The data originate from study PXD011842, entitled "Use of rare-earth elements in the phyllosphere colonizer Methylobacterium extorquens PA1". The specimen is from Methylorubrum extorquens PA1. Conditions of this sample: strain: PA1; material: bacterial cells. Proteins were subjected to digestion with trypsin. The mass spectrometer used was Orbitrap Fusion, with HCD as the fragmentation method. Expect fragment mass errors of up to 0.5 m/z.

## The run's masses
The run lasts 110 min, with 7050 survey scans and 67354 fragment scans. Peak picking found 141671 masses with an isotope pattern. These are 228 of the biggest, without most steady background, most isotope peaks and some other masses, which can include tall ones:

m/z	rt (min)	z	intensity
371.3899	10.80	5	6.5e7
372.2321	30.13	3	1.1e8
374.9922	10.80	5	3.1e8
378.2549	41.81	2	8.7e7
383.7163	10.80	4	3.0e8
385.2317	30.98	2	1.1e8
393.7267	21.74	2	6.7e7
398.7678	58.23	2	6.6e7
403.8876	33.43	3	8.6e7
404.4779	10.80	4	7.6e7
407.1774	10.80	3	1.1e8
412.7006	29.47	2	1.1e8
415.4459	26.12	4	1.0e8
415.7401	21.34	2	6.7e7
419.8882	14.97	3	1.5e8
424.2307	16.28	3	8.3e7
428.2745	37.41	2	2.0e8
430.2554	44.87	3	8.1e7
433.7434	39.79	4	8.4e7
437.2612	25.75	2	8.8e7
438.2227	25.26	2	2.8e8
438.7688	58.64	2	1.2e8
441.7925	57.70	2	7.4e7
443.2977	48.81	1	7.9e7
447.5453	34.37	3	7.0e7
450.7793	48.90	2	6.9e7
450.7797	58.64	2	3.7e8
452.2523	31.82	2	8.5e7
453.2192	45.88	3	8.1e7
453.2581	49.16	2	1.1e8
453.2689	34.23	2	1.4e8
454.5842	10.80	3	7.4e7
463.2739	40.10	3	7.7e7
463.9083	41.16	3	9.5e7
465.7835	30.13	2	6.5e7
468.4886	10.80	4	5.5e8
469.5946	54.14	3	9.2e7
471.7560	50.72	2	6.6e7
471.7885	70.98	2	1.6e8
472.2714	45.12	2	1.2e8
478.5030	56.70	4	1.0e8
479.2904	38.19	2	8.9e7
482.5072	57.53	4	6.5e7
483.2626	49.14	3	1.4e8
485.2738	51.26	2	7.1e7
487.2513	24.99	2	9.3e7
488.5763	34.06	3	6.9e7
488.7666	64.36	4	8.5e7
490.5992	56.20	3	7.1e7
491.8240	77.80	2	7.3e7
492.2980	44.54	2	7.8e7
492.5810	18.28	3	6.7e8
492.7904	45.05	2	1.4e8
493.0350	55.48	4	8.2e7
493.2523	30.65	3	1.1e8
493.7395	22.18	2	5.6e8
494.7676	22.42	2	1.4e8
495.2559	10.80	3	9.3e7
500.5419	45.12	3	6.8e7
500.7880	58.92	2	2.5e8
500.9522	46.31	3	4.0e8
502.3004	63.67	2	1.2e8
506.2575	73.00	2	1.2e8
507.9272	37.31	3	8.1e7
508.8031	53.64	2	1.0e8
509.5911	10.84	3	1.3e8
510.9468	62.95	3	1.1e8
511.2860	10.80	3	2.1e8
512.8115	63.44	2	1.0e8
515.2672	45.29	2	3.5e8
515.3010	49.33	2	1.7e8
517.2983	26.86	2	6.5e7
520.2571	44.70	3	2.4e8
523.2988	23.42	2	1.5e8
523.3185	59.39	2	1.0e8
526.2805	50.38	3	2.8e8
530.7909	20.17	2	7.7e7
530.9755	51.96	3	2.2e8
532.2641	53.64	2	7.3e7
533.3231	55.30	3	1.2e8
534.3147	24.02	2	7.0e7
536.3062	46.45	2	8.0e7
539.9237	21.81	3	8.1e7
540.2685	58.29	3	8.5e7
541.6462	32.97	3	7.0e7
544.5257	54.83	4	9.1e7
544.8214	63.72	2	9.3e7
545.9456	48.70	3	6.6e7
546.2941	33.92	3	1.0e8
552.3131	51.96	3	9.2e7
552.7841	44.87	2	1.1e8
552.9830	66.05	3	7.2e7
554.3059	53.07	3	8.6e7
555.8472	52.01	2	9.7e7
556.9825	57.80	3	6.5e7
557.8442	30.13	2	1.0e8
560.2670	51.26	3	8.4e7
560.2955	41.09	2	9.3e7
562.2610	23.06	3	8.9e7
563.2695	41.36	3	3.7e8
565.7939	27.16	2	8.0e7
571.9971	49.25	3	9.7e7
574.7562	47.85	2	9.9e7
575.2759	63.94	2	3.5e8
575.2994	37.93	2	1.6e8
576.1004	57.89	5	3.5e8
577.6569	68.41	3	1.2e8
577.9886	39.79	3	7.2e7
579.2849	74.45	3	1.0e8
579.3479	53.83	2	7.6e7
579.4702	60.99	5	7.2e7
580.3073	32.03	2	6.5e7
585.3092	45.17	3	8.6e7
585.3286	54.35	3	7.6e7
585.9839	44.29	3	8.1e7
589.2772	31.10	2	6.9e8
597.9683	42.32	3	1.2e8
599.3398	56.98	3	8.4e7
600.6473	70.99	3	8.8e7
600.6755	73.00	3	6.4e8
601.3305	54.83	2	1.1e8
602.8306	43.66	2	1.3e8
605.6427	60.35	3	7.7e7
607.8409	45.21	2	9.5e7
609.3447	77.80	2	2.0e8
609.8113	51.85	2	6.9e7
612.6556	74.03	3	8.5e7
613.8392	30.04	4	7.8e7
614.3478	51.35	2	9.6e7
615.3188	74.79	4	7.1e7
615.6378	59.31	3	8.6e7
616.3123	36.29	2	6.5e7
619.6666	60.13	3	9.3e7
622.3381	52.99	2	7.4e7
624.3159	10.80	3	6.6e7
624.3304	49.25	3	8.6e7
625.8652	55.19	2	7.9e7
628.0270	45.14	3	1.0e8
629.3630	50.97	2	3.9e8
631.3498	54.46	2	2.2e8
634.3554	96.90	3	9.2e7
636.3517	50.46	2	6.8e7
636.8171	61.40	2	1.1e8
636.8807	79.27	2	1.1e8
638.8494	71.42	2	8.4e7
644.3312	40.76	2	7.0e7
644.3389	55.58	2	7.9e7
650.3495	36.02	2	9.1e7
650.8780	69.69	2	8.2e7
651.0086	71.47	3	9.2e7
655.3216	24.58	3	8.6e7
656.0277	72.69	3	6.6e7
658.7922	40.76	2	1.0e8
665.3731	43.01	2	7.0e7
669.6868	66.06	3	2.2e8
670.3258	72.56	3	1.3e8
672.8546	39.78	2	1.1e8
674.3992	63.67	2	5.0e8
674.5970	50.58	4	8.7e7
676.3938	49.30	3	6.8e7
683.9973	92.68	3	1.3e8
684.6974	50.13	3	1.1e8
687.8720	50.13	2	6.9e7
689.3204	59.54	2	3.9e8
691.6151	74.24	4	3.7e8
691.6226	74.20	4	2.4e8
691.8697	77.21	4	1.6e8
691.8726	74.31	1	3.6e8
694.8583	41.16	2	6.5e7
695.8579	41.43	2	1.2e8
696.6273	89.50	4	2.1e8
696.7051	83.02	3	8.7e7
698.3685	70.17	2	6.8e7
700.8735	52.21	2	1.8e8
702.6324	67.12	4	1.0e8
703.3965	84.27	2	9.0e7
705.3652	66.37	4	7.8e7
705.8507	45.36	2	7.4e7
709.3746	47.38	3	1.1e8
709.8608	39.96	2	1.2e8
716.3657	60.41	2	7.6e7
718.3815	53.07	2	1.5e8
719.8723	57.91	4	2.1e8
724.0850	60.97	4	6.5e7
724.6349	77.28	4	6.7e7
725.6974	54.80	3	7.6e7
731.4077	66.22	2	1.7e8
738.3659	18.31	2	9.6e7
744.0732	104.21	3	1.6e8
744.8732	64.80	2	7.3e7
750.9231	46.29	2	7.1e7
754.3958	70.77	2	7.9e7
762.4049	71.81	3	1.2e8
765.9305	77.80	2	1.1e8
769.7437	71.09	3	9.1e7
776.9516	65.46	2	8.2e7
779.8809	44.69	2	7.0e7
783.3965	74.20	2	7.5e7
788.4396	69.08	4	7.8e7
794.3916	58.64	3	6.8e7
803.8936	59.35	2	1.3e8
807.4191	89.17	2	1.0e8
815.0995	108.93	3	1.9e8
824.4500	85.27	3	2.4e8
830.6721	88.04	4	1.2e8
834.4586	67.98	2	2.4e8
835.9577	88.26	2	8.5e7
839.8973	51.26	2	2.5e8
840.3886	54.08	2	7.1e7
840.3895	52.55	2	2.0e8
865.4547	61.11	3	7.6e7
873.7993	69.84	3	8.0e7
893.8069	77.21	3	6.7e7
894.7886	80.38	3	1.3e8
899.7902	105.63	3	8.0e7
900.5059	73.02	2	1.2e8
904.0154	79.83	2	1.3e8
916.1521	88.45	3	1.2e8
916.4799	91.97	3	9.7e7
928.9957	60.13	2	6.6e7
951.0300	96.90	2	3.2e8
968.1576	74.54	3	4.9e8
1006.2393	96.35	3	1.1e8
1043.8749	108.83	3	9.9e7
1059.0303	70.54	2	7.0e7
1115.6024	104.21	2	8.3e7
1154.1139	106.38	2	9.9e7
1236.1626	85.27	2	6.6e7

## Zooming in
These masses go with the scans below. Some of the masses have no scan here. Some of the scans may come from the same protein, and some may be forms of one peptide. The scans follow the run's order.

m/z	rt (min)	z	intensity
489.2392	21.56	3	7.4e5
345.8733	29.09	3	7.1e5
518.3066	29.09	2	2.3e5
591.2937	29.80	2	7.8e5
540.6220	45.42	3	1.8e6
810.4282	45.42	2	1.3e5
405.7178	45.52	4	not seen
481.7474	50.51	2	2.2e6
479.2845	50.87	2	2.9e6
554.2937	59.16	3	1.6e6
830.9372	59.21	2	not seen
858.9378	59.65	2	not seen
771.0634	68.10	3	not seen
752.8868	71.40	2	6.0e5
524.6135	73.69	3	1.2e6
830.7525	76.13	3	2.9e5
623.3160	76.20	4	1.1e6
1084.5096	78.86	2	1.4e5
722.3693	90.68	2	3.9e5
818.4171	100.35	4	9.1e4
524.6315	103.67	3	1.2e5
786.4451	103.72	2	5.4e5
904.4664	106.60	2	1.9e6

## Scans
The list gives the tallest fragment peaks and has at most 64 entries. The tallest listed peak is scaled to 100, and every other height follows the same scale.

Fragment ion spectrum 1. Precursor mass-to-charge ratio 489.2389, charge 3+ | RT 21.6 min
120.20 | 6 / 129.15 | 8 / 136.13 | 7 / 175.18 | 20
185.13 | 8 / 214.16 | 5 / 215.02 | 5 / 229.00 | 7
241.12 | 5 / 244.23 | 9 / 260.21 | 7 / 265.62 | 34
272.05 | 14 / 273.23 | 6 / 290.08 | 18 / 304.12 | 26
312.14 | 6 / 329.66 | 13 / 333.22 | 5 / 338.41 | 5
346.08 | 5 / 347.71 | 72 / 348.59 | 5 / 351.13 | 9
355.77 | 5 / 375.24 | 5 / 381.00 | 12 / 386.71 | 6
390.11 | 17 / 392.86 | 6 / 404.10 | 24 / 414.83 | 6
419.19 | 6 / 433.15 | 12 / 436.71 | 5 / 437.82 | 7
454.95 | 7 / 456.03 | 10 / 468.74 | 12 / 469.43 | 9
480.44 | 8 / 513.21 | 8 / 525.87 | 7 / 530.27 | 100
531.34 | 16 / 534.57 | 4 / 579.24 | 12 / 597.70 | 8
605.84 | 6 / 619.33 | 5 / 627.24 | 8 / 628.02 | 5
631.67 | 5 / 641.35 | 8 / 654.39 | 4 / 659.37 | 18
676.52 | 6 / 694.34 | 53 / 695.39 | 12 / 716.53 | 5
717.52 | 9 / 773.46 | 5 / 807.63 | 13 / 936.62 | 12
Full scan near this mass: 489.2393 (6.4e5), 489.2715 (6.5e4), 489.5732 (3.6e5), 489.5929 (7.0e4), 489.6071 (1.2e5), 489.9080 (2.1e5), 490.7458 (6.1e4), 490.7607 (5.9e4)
Labelled peaks: 175.18: y1; 214.16: b2; 265.62: y4 2+; 290.08: b5 2+; 304.12: y2; 333.22: b3-H2O; 347.71: b6 2+; 351.13: b3; 386.71: y6 2+; 404.10: b7 2+; 433.15: y3; 468.74: b8 2+; 513.21: y4-NH3; 530.27: y4; 531.34: y4 isotope; 579.24: b5; 641.35: y5-H2O; 659.37: y5; 694.34: b6; 695.39: b6 isotope; 807.63: b7; 936.62: b8
Likeliest peptide: GRHLDDLEPEER (99%)
Source protein: CYTH and CHAD domain-containing protein (KEC54_17085, A0AAX3WC75, Methylorubrum extorquens)

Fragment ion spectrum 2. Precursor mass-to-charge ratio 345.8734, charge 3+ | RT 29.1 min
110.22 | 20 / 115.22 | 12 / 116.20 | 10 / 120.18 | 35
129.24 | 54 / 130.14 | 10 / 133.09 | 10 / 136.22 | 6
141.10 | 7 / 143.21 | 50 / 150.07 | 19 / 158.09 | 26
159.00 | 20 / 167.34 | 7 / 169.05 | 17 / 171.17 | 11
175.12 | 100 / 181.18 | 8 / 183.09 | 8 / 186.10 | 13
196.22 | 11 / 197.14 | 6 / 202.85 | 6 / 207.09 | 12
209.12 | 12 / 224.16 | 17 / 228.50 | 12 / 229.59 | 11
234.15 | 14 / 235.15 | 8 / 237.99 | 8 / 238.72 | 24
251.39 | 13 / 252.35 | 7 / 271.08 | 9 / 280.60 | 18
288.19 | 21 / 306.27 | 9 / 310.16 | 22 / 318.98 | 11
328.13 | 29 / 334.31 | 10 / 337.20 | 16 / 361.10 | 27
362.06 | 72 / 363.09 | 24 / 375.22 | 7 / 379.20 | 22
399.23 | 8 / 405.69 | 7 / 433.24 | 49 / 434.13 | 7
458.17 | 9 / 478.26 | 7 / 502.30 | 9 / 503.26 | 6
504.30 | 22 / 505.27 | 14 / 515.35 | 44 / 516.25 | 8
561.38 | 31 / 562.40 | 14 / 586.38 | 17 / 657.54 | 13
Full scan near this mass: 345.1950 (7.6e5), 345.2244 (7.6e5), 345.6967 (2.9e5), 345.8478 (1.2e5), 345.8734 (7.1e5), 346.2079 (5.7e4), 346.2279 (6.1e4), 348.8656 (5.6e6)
Labelled peaks: 110.22: immonium H; 158.09: y1-NH3; 175.12: y1; 224.16: b2-H2O; 288.19: y2; 379.20: b3; 433.24: b4-NH3; 434.13: b4-NH3 isotope; 458.17: y4; 515.35: y5; 516.25: y5 isotope; 586.38: y6
Likeliest peptide: QLHAAGLGLR (99%)
Source protein: CYTH and CHAD domain-containing protein (KEC54_17085, A0AAX3WC75, Methylorubrum extorquens)

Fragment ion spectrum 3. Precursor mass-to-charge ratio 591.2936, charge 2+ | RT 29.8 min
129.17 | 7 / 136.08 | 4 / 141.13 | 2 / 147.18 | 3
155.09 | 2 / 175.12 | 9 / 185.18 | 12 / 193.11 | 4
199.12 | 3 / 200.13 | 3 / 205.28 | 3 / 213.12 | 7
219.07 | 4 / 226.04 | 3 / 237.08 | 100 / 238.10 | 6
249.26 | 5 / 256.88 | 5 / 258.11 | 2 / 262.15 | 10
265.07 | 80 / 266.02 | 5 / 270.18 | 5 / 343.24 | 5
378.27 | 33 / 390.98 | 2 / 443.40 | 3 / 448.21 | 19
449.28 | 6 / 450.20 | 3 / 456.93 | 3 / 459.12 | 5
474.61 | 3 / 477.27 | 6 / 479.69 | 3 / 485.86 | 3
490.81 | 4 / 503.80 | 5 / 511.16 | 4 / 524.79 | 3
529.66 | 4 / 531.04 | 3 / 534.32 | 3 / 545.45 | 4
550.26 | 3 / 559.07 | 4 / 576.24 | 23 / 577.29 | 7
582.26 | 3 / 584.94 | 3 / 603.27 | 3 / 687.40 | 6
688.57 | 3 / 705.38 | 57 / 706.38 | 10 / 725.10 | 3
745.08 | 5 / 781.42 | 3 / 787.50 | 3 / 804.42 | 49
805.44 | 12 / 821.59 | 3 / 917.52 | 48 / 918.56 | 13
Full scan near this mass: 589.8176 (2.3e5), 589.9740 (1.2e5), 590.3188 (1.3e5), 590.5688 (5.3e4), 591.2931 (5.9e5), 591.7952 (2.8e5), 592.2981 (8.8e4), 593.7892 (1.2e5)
Labelled peaks: 136.08: immonium Y; 175.12: y1; 237.08: a2; 262.15: y2; 265.07: b2; 378.27: b3; 448.21: y4; 477.27: b4; 576.24: y5; 577.29: y5 isotope; 687.40: y6-H2O; 688.57: y6-H2O isotope; 705.38: y6; 706.38: y6 isotope; 804.42: y7; 805.44: y7 isotope; 917.52: y8; 918.56: y8 isotope
Likeliest peptide: TYLVEQGESR (99%)
Source protein: CYTH and CHAD domain-containing protein (KEC54_17085, A0AAX3WC75, Methylorubrum extorquens)

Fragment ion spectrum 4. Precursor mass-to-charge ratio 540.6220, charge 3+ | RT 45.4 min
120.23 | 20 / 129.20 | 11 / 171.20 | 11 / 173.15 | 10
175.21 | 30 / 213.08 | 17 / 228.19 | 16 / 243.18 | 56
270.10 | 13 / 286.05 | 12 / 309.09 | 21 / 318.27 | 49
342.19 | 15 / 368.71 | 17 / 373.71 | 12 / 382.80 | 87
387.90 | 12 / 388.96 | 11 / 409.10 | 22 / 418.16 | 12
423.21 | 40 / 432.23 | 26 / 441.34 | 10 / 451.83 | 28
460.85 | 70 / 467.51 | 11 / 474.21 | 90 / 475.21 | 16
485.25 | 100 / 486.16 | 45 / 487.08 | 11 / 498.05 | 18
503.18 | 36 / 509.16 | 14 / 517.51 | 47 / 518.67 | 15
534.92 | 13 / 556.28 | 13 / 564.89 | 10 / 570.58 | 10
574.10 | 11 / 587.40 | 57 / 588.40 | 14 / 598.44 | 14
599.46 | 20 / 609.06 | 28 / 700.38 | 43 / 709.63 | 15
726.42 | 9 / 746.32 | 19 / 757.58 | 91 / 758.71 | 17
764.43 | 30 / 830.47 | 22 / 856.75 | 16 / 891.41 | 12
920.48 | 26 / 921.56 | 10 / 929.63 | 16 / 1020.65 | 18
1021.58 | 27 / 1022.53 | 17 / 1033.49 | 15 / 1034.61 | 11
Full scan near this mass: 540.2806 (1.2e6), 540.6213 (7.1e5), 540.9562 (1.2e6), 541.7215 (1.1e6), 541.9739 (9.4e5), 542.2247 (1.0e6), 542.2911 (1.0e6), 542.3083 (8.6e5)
Labelled peaks: 175.21: y1; 318.27: b5 2+; 382.80: b6 2+; 423.21: b3; 432.23: b7 2+; 451.83: b8-H2O 2+; 460.85: b8 2+; 474.21: y4; 475.21: y4 isotope; 517.51: b9 2+; 534.92: precursor-H2O 3+; 564.89: b10-H2O 2+; 574.10: b10 2+; 587.40: y5; 588.40: y5 isotope; 599.46: y11 2+; 700.38: y6; 746.32: b6-H2O or y13 2+; 757.58: y7; 758.71: y7 isotope; 764.43: b6; 920.48: b8; 921.56: b8 isotope; 1033.49: b9; 1034.61: b9 isotope
Likeliest peptide: ERHPDEVGLLGLER (99%)
Source protein: CYTH and CHAD domain-containing protein (KEC54_17085, A0AAX3WC75, Methylorubrum extorquens)

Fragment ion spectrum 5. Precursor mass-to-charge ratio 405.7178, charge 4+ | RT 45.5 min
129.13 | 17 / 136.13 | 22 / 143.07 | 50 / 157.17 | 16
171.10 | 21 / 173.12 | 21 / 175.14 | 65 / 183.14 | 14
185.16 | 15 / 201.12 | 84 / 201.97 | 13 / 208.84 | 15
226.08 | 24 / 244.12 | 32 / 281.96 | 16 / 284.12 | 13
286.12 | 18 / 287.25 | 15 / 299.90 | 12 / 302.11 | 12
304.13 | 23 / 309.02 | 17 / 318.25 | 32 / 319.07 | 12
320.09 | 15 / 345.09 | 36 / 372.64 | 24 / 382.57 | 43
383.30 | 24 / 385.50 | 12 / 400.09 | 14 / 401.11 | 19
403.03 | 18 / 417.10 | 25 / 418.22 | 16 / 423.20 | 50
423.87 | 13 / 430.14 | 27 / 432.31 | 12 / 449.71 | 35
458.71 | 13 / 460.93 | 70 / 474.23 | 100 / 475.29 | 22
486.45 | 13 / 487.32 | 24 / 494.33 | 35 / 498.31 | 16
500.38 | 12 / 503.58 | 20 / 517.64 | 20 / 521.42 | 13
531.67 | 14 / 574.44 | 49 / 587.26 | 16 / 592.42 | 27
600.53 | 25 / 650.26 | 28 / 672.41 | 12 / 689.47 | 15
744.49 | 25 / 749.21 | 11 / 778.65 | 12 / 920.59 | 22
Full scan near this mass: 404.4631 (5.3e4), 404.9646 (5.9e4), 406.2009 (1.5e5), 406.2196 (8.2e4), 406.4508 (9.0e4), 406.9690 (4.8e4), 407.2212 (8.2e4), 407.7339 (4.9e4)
The same neutral mass as scan 4, in a different charge state and at about the same time. Shared peaks include that scan's b3, b5 2+, b6 2+, b7 2+, b8 2+, y1, y4 and y5.
Labelled peaks: 175.14: y1; 286.12: b2; 304.13: y2; 318.25: b5 2+; 382.57: b6 2+; 417.10: y3; 423.20: b3; 432.31: b7 2+; 460.93: b8 2+; 474.23: y4; 475.29: y4 isotope; 587.26: y5
Likeliest peptide: ERHPDEVGLLGLER (99%)
Source protein: CYTH and CHAD domain-containing protein (KEC54_17085, A0AAX3WC75, Methylorubrum extorquens)

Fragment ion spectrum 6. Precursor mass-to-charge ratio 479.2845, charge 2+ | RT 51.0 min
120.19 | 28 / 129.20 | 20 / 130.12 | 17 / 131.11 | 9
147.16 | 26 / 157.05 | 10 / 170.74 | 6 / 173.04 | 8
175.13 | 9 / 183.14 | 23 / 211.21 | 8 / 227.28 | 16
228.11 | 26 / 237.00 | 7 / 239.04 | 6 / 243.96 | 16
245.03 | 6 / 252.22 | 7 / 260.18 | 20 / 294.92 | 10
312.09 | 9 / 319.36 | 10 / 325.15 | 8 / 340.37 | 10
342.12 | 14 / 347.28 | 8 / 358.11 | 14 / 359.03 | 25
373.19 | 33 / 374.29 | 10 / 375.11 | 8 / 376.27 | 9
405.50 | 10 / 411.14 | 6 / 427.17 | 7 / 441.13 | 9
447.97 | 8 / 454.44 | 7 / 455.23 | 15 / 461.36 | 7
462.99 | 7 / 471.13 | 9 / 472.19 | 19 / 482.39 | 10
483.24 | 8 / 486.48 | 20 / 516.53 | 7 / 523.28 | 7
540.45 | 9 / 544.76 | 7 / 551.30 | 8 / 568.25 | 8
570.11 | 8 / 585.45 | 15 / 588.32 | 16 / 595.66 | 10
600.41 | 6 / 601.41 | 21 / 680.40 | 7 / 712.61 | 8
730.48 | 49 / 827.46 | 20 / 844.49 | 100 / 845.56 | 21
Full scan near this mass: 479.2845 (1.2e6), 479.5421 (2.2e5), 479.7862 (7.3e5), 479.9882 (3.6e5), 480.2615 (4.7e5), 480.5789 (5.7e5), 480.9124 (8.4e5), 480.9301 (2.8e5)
Labelled peaks: 129.20: y1-H2O; 147.16: y1; 211.21: b2-NH3; 228.11: b2; 243.96: y4 2+; 260.18: y2; 373.19: y3; 374.29: y3 isotope; 455.23: b4-NH3; 472.19: b4; 486.48: y4; 568.25: b5-NH3; 601.41: y5; 680.40: b6-H2O; 730.48: y6; 827.46: y7-NH3; 844.49: y7; 845.56: y7 isotope
Likeliest peptide: INEDILLK (99%)
Source protein: CYTH and CHAD domain-containing protein (KEC54_17085, A0AAX3WC75, Methylorubrum extorquens)

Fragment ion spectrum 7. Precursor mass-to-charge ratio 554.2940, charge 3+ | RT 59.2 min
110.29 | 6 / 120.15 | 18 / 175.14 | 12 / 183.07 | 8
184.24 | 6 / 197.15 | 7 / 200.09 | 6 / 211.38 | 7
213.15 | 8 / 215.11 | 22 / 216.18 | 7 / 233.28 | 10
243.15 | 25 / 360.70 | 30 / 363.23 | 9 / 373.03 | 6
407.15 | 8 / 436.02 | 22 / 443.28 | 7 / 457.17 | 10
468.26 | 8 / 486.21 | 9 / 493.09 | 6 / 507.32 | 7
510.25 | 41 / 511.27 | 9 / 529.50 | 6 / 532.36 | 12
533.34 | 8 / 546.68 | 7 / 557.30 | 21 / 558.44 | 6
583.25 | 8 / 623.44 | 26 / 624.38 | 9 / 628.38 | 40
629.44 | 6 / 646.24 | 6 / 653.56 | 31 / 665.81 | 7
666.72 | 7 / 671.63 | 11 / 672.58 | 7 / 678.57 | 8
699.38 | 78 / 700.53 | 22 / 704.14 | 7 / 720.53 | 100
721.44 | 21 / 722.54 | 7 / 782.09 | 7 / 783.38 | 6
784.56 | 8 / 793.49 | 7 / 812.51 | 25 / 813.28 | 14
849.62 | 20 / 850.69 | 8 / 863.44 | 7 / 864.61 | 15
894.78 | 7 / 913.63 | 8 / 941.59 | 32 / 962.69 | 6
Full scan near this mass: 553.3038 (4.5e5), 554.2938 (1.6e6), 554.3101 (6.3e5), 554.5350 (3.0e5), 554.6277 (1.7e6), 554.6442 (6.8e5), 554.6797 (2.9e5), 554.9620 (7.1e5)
Labelled peaks: 120.15: immonium F; 175.14: y1; 360.70: y6 2+; 363.23: y3; 407.15: b8 2+; 510.25: y4; 511.27: y4 isotope; 557.30: b5; 558.44: b5 isotope; 623.44: y5; 624.38: y5 isotope; 628.38: b6; 629.44: b6 isotope; 699.38: b7; 720.53: y6; 721.44: y6 isotope; 812.51: b8; 849.62: y7; 850.69: y7 isotope; 941.59: b9; 962.69: y8
Likeliest peptide: RVADDAALEPLFTSR (99%)
Source protein: CYTH and CHAD domain-containing protein (KEC54_17085, A0AAX3WC75, Methylorubrum extorquens)

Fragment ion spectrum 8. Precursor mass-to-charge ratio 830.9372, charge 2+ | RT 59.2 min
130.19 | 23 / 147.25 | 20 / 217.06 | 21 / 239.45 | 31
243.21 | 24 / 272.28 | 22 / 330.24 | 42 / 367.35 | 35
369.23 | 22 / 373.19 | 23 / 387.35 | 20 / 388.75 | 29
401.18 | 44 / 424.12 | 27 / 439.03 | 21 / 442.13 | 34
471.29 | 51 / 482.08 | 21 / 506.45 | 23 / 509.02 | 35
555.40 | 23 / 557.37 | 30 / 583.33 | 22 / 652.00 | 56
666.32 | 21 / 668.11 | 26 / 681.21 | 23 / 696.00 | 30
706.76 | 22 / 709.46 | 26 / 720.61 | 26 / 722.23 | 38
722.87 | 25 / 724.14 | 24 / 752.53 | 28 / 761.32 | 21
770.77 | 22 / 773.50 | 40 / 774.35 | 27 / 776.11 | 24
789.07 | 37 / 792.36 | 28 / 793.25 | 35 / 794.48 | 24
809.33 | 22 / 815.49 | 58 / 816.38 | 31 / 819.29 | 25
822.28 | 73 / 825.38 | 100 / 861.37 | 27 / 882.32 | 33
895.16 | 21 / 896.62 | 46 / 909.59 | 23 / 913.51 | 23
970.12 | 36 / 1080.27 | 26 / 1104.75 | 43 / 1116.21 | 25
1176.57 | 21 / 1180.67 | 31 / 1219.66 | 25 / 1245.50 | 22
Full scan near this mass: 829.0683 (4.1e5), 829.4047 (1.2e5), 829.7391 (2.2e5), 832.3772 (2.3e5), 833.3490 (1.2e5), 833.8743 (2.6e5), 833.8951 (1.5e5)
Labelled peaks: 424.12: b4-H2O; 442.13: b4; 471.29: b9 2+; 482.08: y8 2+; 557.37: b5; 668.11: y12 2+; 720.61: y6; 822.28: precursor-H2O 2+; 1104.75: y10; 1219.66: y11
Likeliest peptide: RVADDAALEPLFTSR (90%)
Source protein: CYTH and CHAD domain-containing protein (KEC54_17085, A0AAX3WC75, Methylorubrum extorquens)

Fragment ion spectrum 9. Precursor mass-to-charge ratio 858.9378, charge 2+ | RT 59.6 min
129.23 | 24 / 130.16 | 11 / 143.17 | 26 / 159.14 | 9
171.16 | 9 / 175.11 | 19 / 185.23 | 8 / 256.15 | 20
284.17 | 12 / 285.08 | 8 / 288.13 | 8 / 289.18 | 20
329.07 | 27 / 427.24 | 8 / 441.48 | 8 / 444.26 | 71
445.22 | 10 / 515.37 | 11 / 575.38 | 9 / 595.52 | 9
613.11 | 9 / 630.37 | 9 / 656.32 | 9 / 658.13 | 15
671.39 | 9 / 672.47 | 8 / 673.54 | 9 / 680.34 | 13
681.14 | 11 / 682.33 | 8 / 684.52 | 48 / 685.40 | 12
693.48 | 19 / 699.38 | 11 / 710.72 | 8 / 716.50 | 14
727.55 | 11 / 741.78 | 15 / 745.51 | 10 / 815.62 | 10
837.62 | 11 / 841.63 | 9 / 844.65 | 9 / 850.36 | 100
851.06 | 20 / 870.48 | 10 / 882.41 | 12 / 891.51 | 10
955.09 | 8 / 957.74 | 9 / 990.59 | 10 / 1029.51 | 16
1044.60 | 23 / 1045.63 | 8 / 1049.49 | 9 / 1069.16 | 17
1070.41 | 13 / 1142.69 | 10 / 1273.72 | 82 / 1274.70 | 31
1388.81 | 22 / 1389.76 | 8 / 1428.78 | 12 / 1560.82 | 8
Labelled peaks: 129.23: a1; 175.11: y1; 289.18: y3; 329.07: b3; 427.24: b4-NH3; 444.26: b4; 445.22: b4 isotope; 515.37: b5; 656.32: y7-NH3; 699.38: a7; 727.55: b7; 850.36: precursor-H2O 2+; 990.59: y10; 1044.60: b10; 1045.63: b10 isotope; 1273.72: y13; 1274.70: y13 isotope; 1388.81: y14; 1389.76: y14 isotope; 1428.78: b14; 1560.82: y16
Likeliest peptide: RGDDAVIGLFPASEGGR (99%)
Source protein: DUF2628 domain-containing protein (KEC54_14415, A0AAX3WC70, Methylorubrum extorquens)

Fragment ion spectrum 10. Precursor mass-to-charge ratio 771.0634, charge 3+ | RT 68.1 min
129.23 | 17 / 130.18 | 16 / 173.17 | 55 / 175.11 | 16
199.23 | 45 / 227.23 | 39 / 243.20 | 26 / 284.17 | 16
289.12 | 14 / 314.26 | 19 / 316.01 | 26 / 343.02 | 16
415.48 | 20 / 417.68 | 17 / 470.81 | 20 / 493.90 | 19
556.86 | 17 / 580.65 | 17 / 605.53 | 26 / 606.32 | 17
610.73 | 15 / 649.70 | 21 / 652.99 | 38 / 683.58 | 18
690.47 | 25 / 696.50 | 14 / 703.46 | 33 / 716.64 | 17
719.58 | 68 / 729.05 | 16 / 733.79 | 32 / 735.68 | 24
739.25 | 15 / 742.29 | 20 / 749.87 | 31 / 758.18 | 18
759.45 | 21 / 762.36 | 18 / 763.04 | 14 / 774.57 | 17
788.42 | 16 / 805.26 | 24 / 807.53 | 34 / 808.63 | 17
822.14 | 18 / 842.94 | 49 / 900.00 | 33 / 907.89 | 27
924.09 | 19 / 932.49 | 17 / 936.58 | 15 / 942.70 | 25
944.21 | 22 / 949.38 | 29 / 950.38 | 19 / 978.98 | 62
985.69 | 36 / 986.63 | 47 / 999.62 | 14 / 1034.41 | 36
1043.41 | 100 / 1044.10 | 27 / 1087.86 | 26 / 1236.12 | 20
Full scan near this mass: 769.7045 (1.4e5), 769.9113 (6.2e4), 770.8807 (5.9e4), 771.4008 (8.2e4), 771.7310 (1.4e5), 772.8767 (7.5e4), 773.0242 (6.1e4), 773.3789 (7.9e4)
Labelled peaks: 175.11: y1; 199.23: a2; 227.23: b2; 605.53: y4 or y15 3+; 652.99: y17 3+; 703.46: y11 2+; 733.79: y19 3+ or y5; 807.53: y13 2+; 907.89: y15 2+; 932.49: y7-NH3; 949.38: y7; 950.38: y7 isotope; 978.98: y17 2+; 1043.41: y18 2+
Likeliest peptide: LLEAAAEAHEDLVDTKPFWR (98%)
Source protein: CYTH and CHAD domain-containing protein (KEC54_17085, A0AAX3WC75, Methylorubrum extorquens)

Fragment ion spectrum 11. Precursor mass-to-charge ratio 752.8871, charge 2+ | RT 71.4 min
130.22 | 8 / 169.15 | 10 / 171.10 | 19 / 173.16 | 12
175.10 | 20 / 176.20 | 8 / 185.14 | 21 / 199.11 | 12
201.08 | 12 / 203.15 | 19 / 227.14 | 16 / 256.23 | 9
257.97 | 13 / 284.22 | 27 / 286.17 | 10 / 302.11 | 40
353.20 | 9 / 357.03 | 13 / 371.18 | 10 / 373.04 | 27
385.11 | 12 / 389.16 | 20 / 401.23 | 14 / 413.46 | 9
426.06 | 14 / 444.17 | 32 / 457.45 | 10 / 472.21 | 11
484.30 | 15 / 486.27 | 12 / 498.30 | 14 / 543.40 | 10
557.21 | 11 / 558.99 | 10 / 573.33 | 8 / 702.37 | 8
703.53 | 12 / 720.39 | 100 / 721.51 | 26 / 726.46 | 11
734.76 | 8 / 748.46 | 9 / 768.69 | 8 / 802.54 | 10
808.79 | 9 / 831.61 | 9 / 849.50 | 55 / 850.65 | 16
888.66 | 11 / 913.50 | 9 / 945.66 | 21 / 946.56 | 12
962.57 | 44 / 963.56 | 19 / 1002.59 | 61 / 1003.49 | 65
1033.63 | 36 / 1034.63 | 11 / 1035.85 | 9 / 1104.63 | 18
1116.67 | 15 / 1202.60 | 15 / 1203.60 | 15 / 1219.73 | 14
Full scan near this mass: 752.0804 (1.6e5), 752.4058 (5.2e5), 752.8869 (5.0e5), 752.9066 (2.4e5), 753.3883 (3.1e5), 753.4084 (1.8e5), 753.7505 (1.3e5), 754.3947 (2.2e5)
Compared with scan 8, the neutral mass is about 156.10 Da lighter. Shared peaks include scan 8's y6, y10 and y11. Shifted by that mass: that scan's b4 to 286.17 (b3 here), b5 to 401.23 (b4 here).
Labelled peaks: 171.10: b2; 175.10: y1; 286.17: b3; 401.23: b4; 444.17: a5; 472.21: b5; 543.40: b6; 702.37: y6-H2O; 703.53: y13 2+; 720.39: y6; 721.51: y6 isotope; 849.50: y7; 850.65: y7 isotope; 962.57: y8; 963.56: y8 isotope; 1033.63: y9; 1034.63: y9 isotope; 1104.63: y10; 1202.60: y11-NH3; 1219.73: y11
Likeliest peptide: VADDAALEPLFTSR (99%)
Source protein: CYTH and CHAD domain-containing protein (KEC54_17085, A0AAX3WC75, Methylorubrum extorquens)

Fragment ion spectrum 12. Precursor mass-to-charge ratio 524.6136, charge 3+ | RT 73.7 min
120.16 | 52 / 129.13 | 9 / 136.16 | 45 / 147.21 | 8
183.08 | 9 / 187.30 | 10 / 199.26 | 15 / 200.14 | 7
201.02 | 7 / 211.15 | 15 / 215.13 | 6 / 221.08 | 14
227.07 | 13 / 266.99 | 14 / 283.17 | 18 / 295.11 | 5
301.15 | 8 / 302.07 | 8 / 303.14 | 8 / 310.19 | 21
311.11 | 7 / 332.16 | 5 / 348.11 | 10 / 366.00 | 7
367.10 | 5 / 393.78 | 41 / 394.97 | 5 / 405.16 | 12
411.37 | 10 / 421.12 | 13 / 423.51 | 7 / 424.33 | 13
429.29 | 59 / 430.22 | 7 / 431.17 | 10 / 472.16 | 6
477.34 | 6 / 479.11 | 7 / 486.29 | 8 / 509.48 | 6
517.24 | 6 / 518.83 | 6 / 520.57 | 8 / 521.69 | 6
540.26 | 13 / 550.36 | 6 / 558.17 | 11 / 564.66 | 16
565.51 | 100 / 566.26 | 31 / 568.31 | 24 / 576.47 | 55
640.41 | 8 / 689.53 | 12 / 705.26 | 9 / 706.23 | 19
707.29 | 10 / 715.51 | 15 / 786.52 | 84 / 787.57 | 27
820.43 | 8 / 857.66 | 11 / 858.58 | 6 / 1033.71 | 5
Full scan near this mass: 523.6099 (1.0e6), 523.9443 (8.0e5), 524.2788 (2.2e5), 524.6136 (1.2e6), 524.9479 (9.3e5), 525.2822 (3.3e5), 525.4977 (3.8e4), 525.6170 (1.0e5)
Labelled peaks: 120.16: immonium F; 129.13: y1-H2O; 136.16: immonium Y; 147.21: y1; 215.13: y4 2+; 221.08: b2; 332.16: y3; 393.78: y7 2+ or b7 2+; 411.37: y4-H2O; 421.12: b4; 429.29: y4; 430.22: y4 isotope; 518.83: precursor-H2O 3+; 540.26: a5; 550.36: b5-H2O; 568.31: b5; 576.47: y5 or y10 2+; 640.41: b12-H2O 2+; 689.53: y6; 705.26: y13 2+; 715.51: b6; 786.52: y7; 787.57: y7 isotope; 857.66: y8; 858.58: y8 isotope
Likeliest peptide: YGAEFFAPLFPGKK (99%)
Source protein: CYTH and CHAD domain-containing protein (KEC54_17085, A0AAX3WC75, Methylorubrum extorquens)

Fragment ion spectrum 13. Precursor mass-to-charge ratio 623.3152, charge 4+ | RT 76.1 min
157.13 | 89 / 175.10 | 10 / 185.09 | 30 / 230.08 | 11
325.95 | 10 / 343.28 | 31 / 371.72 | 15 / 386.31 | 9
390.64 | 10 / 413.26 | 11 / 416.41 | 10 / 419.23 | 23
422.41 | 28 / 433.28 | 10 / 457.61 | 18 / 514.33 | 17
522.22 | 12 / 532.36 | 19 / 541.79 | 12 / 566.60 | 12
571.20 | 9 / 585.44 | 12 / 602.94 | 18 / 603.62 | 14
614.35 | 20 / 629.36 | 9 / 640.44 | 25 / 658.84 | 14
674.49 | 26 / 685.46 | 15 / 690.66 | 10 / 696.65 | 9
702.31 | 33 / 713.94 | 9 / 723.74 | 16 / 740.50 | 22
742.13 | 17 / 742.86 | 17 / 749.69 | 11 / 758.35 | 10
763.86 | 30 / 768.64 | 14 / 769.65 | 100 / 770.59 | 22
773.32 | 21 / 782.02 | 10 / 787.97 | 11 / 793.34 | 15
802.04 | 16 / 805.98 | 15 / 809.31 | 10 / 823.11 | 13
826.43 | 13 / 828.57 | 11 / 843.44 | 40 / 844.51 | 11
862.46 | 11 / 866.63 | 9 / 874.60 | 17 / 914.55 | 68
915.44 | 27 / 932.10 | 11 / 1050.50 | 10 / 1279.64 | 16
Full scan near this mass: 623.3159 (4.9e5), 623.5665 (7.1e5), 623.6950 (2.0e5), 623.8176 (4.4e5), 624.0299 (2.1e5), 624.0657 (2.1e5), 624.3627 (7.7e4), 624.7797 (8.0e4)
Labelled peaks: 157.13: a2 or y1-H2O; 175.10: y1; 185.09: b2; 343.28: y5 2+; 371.72: y6 2+; 419.23: y3; 422.41: y7 2+; 514.33: y9 2+; 685.46: y5 or y12 2+; 702.31: y19 3+; 740.50: y20 3+ or y14-H2O 2+; 749.69: y14 2+; 769.65: y21 3+; 805.98: y15 2+; 826.43: y7-NH3; 843.44: y7; 844.51: y7 isotope; 862.46: b8-H2O; 874.60: y16 2+; 914.55: y8; 915.44: y8 isotope; 932.10: y17 2+; 1050.50: b10
Likeliest peptide: ALSDLQDHLGALNDIATGHELMR (99%)
Source protein: CYTH and CHAD domain-containing protein (KEC54_17085, A0AAX3WC75, Methylorubrum extorquens)

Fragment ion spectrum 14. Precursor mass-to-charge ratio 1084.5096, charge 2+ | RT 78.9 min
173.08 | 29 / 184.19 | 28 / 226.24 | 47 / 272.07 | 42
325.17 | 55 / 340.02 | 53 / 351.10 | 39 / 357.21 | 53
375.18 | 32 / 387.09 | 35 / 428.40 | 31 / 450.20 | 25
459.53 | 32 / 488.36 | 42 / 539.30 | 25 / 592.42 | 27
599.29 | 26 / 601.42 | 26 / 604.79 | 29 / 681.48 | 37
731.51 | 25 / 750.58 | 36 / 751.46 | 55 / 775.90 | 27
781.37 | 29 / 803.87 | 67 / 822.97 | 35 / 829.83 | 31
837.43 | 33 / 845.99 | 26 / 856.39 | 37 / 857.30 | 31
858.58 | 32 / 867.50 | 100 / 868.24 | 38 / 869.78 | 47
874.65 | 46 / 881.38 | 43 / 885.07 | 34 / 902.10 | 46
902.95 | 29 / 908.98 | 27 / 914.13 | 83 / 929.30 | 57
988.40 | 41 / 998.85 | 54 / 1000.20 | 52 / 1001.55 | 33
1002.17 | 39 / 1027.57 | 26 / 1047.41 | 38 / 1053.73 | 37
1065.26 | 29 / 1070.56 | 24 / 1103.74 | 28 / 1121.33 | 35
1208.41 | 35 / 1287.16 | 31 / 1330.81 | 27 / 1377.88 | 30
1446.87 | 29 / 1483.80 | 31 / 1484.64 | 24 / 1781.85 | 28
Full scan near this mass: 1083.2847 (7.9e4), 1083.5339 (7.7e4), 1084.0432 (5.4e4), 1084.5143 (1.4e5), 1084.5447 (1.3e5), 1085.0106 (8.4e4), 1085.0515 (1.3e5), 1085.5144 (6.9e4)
Labelled peaks: 173.08: a2; 184.19: b2-NH3; 272.07: b3; 387.09: y3; 488.36: y4; 539.30: b6-NH3; 750.58: y6; 867.50: b9-H2O; 1483.80: y13; 1484.64: y13 isotope; 1781.85: b17
Likeliest peptide: EAAVQGEAELASVYFDTPDR (90%)
Source protein: a variant or close relative of CYTH and CHAD domain-containing protein (KEC54_17085, A0AAX3WC75, Methylorubrum extorquens)

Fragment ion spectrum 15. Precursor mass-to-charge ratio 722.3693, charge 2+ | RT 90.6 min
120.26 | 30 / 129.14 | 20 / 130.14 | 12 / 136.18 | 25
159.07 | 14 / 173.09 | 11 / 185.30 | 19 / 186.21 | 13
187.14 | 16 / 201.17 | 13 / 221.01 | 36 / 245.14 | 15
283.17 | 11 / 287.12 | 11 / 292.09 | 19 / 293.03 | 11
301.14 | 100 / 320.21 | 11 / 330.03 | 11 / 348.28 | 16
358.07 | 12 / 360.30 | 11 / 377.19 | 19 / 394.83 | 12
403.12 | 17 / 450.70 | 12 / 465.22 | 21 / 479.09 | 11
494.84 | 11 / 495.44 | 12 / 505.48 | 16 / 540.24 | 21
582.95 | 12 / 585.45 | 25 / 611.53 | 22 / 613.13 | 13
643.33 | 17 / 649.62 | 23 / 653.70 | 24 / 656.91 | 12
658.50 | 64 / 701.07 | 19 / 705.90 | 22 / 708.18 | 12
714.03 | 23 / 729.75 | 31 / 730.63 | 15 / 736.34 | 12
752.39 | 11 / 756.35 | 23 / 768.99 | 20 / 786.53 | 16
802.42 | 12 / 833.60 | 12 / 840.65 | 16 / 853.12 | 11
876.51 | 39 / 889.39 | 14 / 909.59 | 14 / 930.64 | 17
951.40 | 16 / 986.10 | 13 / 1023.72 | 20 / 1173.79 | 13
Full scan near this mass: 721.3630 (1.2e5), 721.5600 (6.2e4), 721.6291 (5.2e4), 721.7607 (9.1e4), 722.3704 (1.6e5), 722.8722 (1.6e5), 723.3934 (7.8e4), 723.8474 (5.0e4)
Compared with scan 12, the neutral mass is about 128.09 Da lighter. Shared peaks include that scan's b2. Moved by the same mass: scan 12's y4 to 301.14 (y3 here), y7 to 658.50 (y6 here), y8 to 729.75 (y7 here).
Labelled peaks: 120.26: immonium F; 129.14: y1-H2O; 187.14: y2-NH3; 221.01: b2; 283.17: y3-H2O; 292.09: b3; 301.14: y3; 403.12: b4-H2O; 540.24: a5; 658.50: y6; 729.75: y7; 730.63: y7 isotope; 786.53: b7; 876.51: y8; 1023.72: y9
Likeliest peptide: YGAEFFAPLFPGK (99%)
Source protein: CYTH and CHAD domain-containing protein (KEC54_17085, A0AAX3WC75, Methylorubrum extorquens)

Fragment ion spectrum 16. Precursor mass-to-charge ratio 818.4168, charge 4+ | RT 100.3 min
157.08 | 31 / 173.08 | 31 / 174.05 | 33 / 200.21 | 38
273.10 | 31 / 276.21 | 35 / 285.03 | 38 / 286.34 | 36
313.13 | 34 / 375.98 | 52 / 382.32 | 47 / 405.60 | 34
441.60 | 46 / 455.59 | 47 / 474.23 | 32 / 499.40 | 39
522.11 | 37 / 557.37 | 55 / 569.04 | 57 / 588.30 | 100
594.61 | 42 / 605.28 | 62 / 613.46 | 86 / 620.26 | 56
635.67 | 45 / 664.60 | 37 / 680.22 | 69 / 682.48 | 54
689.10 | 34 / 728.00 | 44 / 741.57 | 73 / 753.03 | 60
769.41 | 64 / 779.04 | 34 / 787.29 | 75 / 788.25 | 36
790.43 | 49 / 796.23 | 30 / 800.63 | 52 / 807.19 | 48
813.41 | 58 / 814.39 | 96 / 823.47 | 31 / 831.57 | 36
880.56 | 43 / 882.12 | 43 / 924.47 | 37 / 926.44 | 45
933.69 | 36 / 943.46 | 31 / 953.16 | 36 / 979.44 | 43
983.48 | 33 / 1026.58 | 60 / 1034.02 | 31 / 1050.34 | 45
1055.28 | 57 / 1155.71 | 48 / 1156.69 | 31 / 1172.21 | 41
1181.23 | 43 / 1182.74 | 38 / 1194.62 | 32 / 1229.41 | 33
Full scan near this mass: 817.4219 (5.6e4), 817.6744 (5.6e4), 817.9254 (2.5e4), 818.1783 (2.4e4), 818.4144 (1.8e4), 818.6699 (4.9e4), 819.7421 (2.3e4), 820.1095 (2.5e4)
Labelled peaks: -
Likeliest peptide: unknown

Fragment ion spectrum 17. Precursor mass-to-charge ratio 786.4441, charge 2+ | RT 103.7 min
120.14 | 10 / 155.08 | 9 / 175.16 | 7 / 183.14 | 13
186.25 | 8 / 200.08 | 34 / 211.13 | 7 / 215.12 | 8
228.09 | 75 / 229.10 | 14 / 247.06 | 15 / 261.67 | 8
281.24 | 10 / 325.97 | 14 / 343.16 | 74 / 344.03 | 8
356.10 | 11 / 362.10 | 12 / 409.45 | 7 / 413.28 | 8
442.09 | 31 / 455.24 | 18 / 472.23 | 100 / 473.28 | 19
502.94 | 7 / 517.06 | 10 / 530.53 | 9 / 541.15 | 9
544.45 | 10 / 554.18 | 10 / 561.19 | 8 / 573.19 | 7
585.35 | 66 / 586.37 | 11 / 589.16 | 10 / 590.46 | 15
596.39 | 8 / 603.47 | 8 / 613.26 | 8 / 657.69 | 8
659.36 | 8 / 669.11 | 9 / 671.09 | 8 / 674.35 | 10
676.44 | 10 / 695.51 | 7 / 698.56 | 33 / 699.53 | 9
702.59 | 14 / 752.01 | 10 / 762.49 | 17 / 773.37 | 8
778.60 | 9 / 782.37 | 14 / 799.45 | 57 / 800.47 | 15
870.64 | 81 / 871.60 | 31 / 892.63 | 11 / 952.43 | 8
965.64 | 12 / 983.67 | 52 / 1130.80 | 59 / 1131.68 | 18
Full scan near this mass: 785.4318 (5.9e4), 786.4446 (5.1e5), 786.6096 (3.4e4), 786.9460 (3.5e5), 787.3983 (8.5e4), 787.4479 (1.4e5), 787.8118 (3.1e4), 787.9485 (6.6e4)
Labelled peaks: 120.14: immonium F; 175.16: y1; 200.08: a2; 211.13: b2-NH3; 228.09: b2; 325.97: b3-NH3; 343.16: b3; 442.09: b4; 455.24: y4-NH3; 472.23: y4; 473.28: y4 isotope; 561.19: a5; 585.35: y5; 586.37: y5 isotope; 589.16: b5; 674.35: a6; 698.56: y6; 699.53: y6 isotope; 702.59: b6; 773.37: b7; 782.37: y7-NH3; 799.45: y7; 800.47: y7 isotope; 870.64: y8; 871.60: y8 isotope; 965.64: y9-H2O; 983.67: y9; 1130.80: y10; 1131.68: y10 isotope
Likeliest peptide: NLDVFLATILPAER (99%)
Source protein: CYTH and CHAD domain-containing protein (KEC54_17085, A0AAX3WC75, Methylorubrum extorquens)

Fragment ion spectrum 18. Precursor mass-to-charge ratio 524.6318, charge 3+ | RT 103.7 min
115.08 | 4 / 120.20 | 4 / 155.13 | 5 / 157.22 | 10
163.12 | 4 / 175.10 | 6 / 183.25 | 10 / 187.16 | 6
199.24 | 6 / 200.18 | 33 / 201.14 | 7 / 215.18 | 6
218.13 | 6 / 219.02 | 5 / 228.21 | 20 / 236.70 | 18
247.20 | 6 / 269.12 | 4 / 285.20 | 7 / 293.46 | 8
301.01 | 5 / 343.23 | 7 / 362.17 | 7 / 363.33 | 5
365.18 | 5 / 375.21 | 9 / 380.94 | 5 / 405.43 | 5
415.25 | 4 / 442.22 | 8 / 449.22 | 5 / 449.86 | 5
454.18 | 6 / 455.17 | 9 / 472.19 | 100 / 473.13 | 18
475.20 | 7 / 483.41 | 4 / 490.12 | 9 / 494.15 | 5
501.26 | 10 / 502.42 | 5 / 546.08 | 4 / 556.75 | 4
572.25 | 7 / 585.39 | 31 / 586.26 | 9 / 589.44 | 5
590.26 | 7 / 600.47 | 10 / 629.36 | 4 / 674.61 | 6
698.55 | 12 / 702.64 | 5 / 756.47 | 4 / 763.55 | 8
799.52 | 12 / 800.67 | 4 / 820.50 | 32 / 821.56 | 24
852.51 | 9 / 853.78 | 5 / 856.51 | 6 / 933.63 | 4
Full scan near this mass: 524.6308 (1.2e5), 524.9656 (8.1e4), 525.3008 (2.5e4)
The same neutral mass as scan 17, in a different charge state and at about the same time. Shared peaks include that scan's b3, b4, b5, y1, y4, y5, y6 and y7.
Labelled peaks: 120.20: immonium F; 157.22: y1-H2O; 175.10: y1; 200.18: a2; 228.21: b2; 236.70: y4 2+; 343.23: b3; 375.21: y3; 442.22: b4; 472.19: y4; 473.13: y4 isotope; 585.39: y5; 586.26: y5 isotope; 589.44: b5; 698.55: y6; 756.47: b7-NH3; 799.52: y7; 800.67: y7 isotope; 852.51: y8-H2O; 856.51: b8-H2O
Likeliest peptide: NLDVFLATILPAER (99%)
Source protein: CYTH and CHAD domain-containing protein (KEC54_17085, A0AAX3WC75, Methylorubrum extorquens)

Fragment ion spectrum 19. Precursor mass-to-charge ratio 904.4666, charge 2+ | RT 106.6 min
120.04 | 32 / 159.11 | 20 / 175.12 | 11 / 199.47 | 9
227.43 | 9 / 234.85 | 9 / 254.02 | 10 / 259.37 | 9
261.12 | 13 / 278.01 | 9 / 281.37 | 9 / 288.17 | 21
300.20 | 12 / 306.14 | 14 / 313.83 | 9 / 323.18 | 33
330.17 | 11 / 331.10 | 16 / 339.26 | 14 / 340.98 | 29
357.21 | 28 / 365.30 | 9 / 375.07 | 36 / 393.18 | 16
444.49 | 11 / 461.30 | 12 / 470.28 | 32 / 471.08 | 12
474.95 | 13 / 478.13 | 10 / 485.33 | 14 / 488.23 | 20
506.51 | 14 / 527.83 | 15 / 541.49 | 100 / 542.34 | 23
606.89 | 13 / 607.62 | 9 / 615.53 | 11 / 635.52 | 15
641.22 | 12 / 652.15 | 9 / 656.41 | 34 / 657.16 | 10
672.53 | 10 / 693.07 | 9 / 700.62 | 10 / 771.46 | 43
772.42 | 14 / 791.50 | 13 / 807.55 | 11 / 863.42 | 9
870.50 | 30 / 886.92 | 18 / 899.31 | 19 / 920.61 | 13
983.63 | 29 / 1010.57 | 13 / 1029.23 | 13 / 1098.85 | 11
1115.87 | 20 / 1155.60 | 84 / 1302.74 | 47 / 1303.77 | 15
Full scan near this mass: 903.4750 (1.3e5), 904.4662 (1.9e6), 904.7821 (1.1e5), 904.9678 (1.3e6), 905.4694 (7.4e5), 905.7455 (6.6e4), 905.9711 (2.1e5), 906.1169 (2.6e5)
Labelled peaks: 120.04: immonium F; 159.11: b2; 175.12: y1; 288.17: b3-H2O; 306.14: b3; 331.10: y3; 365.30: a4; 375.07: b4-H2O; 393.18: b4; 488.23: b5-H2O; 541.49: y5; 542.34: y5 isotope; 652.15: y12 2+; 656.41: y6; 771.46: y7; 772.42: y7 isotope; 870.50: y8; 983.63: y9; 1155.60: y11; 1302.74: y12; 1303.77: y12 isotope
Likeliest peptide: SAFSLFGDLVDDPLGVR (99%)
Source protein: CYTH and CHAD domain-containing protein (KEC54_17085, A0AAX3WC75, Methylorubrum extorquens)

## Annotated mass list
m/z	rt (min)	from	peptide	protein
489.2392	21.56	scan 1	GRHLDDLEPEER	CYTH and CHAD domain-containing protein (A0AAX3WC75)
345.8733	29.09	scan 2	QLHAAGLGLR	CYTH and CHAD domain-containing protein (A0AAX3WC75)
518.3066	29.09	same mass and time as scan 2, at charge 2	QLHAAGLGLR	CYTH and CHAD domain-containing protein (A0AAX3WC75)
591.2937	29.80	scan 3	TYLVEQGESR	CYTH and CHAD domain-containing protein (A0AAX3WC75)
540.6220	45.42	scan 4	ERHPDEVGLLGLER	CYTH and CHAD domain-containing protein (A0AAX3WC75)
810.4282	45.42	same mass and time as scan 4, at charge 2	ERHPDEVGLLGLER	CYTH and CHAD domain-containing protein (A0AAX3WC75)
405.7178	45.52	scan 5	ERHPDEVGLLGLER	CYTH and CHAD domain-containing protein (A0AAX3WC75)
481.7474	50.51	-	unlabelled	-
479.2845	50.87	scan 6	INEDILLK	CYTH and CHAD domain-containing protein (A0AAX3WC75)
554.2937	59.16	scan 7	RVADDAALEPLFTSR	CYTH and CHAD domain-containing protein (A0AAX3WC75)
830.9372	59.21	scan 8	RVADDAALEPLFTSR	CYTH and CHAD domain-containing protein (A0AAX3WC75)
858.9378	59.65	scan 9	RGDDAVIGLFPASEGGR	DUF2628 domain-containing protein (A0AAX3WC70)
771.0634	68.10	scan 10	LLEAAAEAHEDLVDTKPFWR	CYTH and CHAD domain-containing protein (A0AAX3WC75)
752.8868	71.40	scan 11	VADDAALEPLFTSR	CYTH and CHAD domain-containing protein (A0AAX3WC75)
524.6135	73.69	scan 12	YGAEFFAPLFPGKK	CYTH and CHAD domain-containing protein (A0AAX3WC75)
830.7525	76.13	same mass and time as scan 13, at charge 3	ALSDLQDHLGALNDIATGHELMR	CYTH and CHAD domain-containing protein (A0AAX3WC75)
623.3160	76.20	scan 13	ALSDLQDHLGALNDIATGHELMR	CYTH and CHAD domain-containing protein (A0AAX3WC75)
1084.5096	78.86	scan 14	EAAVQGEAELASVYFDTPDR	a variant or close relative of CYTH and CHAD domain-containing protein (A0AAX3WC75)
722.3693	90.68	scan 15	YGAEFFAPLFPGK	CYTH and CHAD domain-containing protein (A0AAX3WC75)
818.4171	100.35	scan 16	unlabelled	-
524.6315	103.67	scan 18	NLDVFLATILPAER	CYTH and CHAD domain-containing protein (A0AAX3WC75)
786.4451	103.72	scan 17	NLDVFLATILPAER	CYTH and CHAD domain-containing protein (A0AAX3WC75)
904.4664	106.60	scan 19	SAFSLFGDLVDDPLGVR	CYTH and CHAD domain-containing protein (A0AAX3WC75)

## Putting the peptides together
- Scans 1, 2, 3, 4, 5, 6, 7, 8, 10, 11, 12, 13, 14, 15, 17, 18 and 19: 14 peptides of CYTH and CHAD domain-containing protein (KEC54_17085, A0AAX3WC75, Methylorubrum extorquens) or of its close relatives.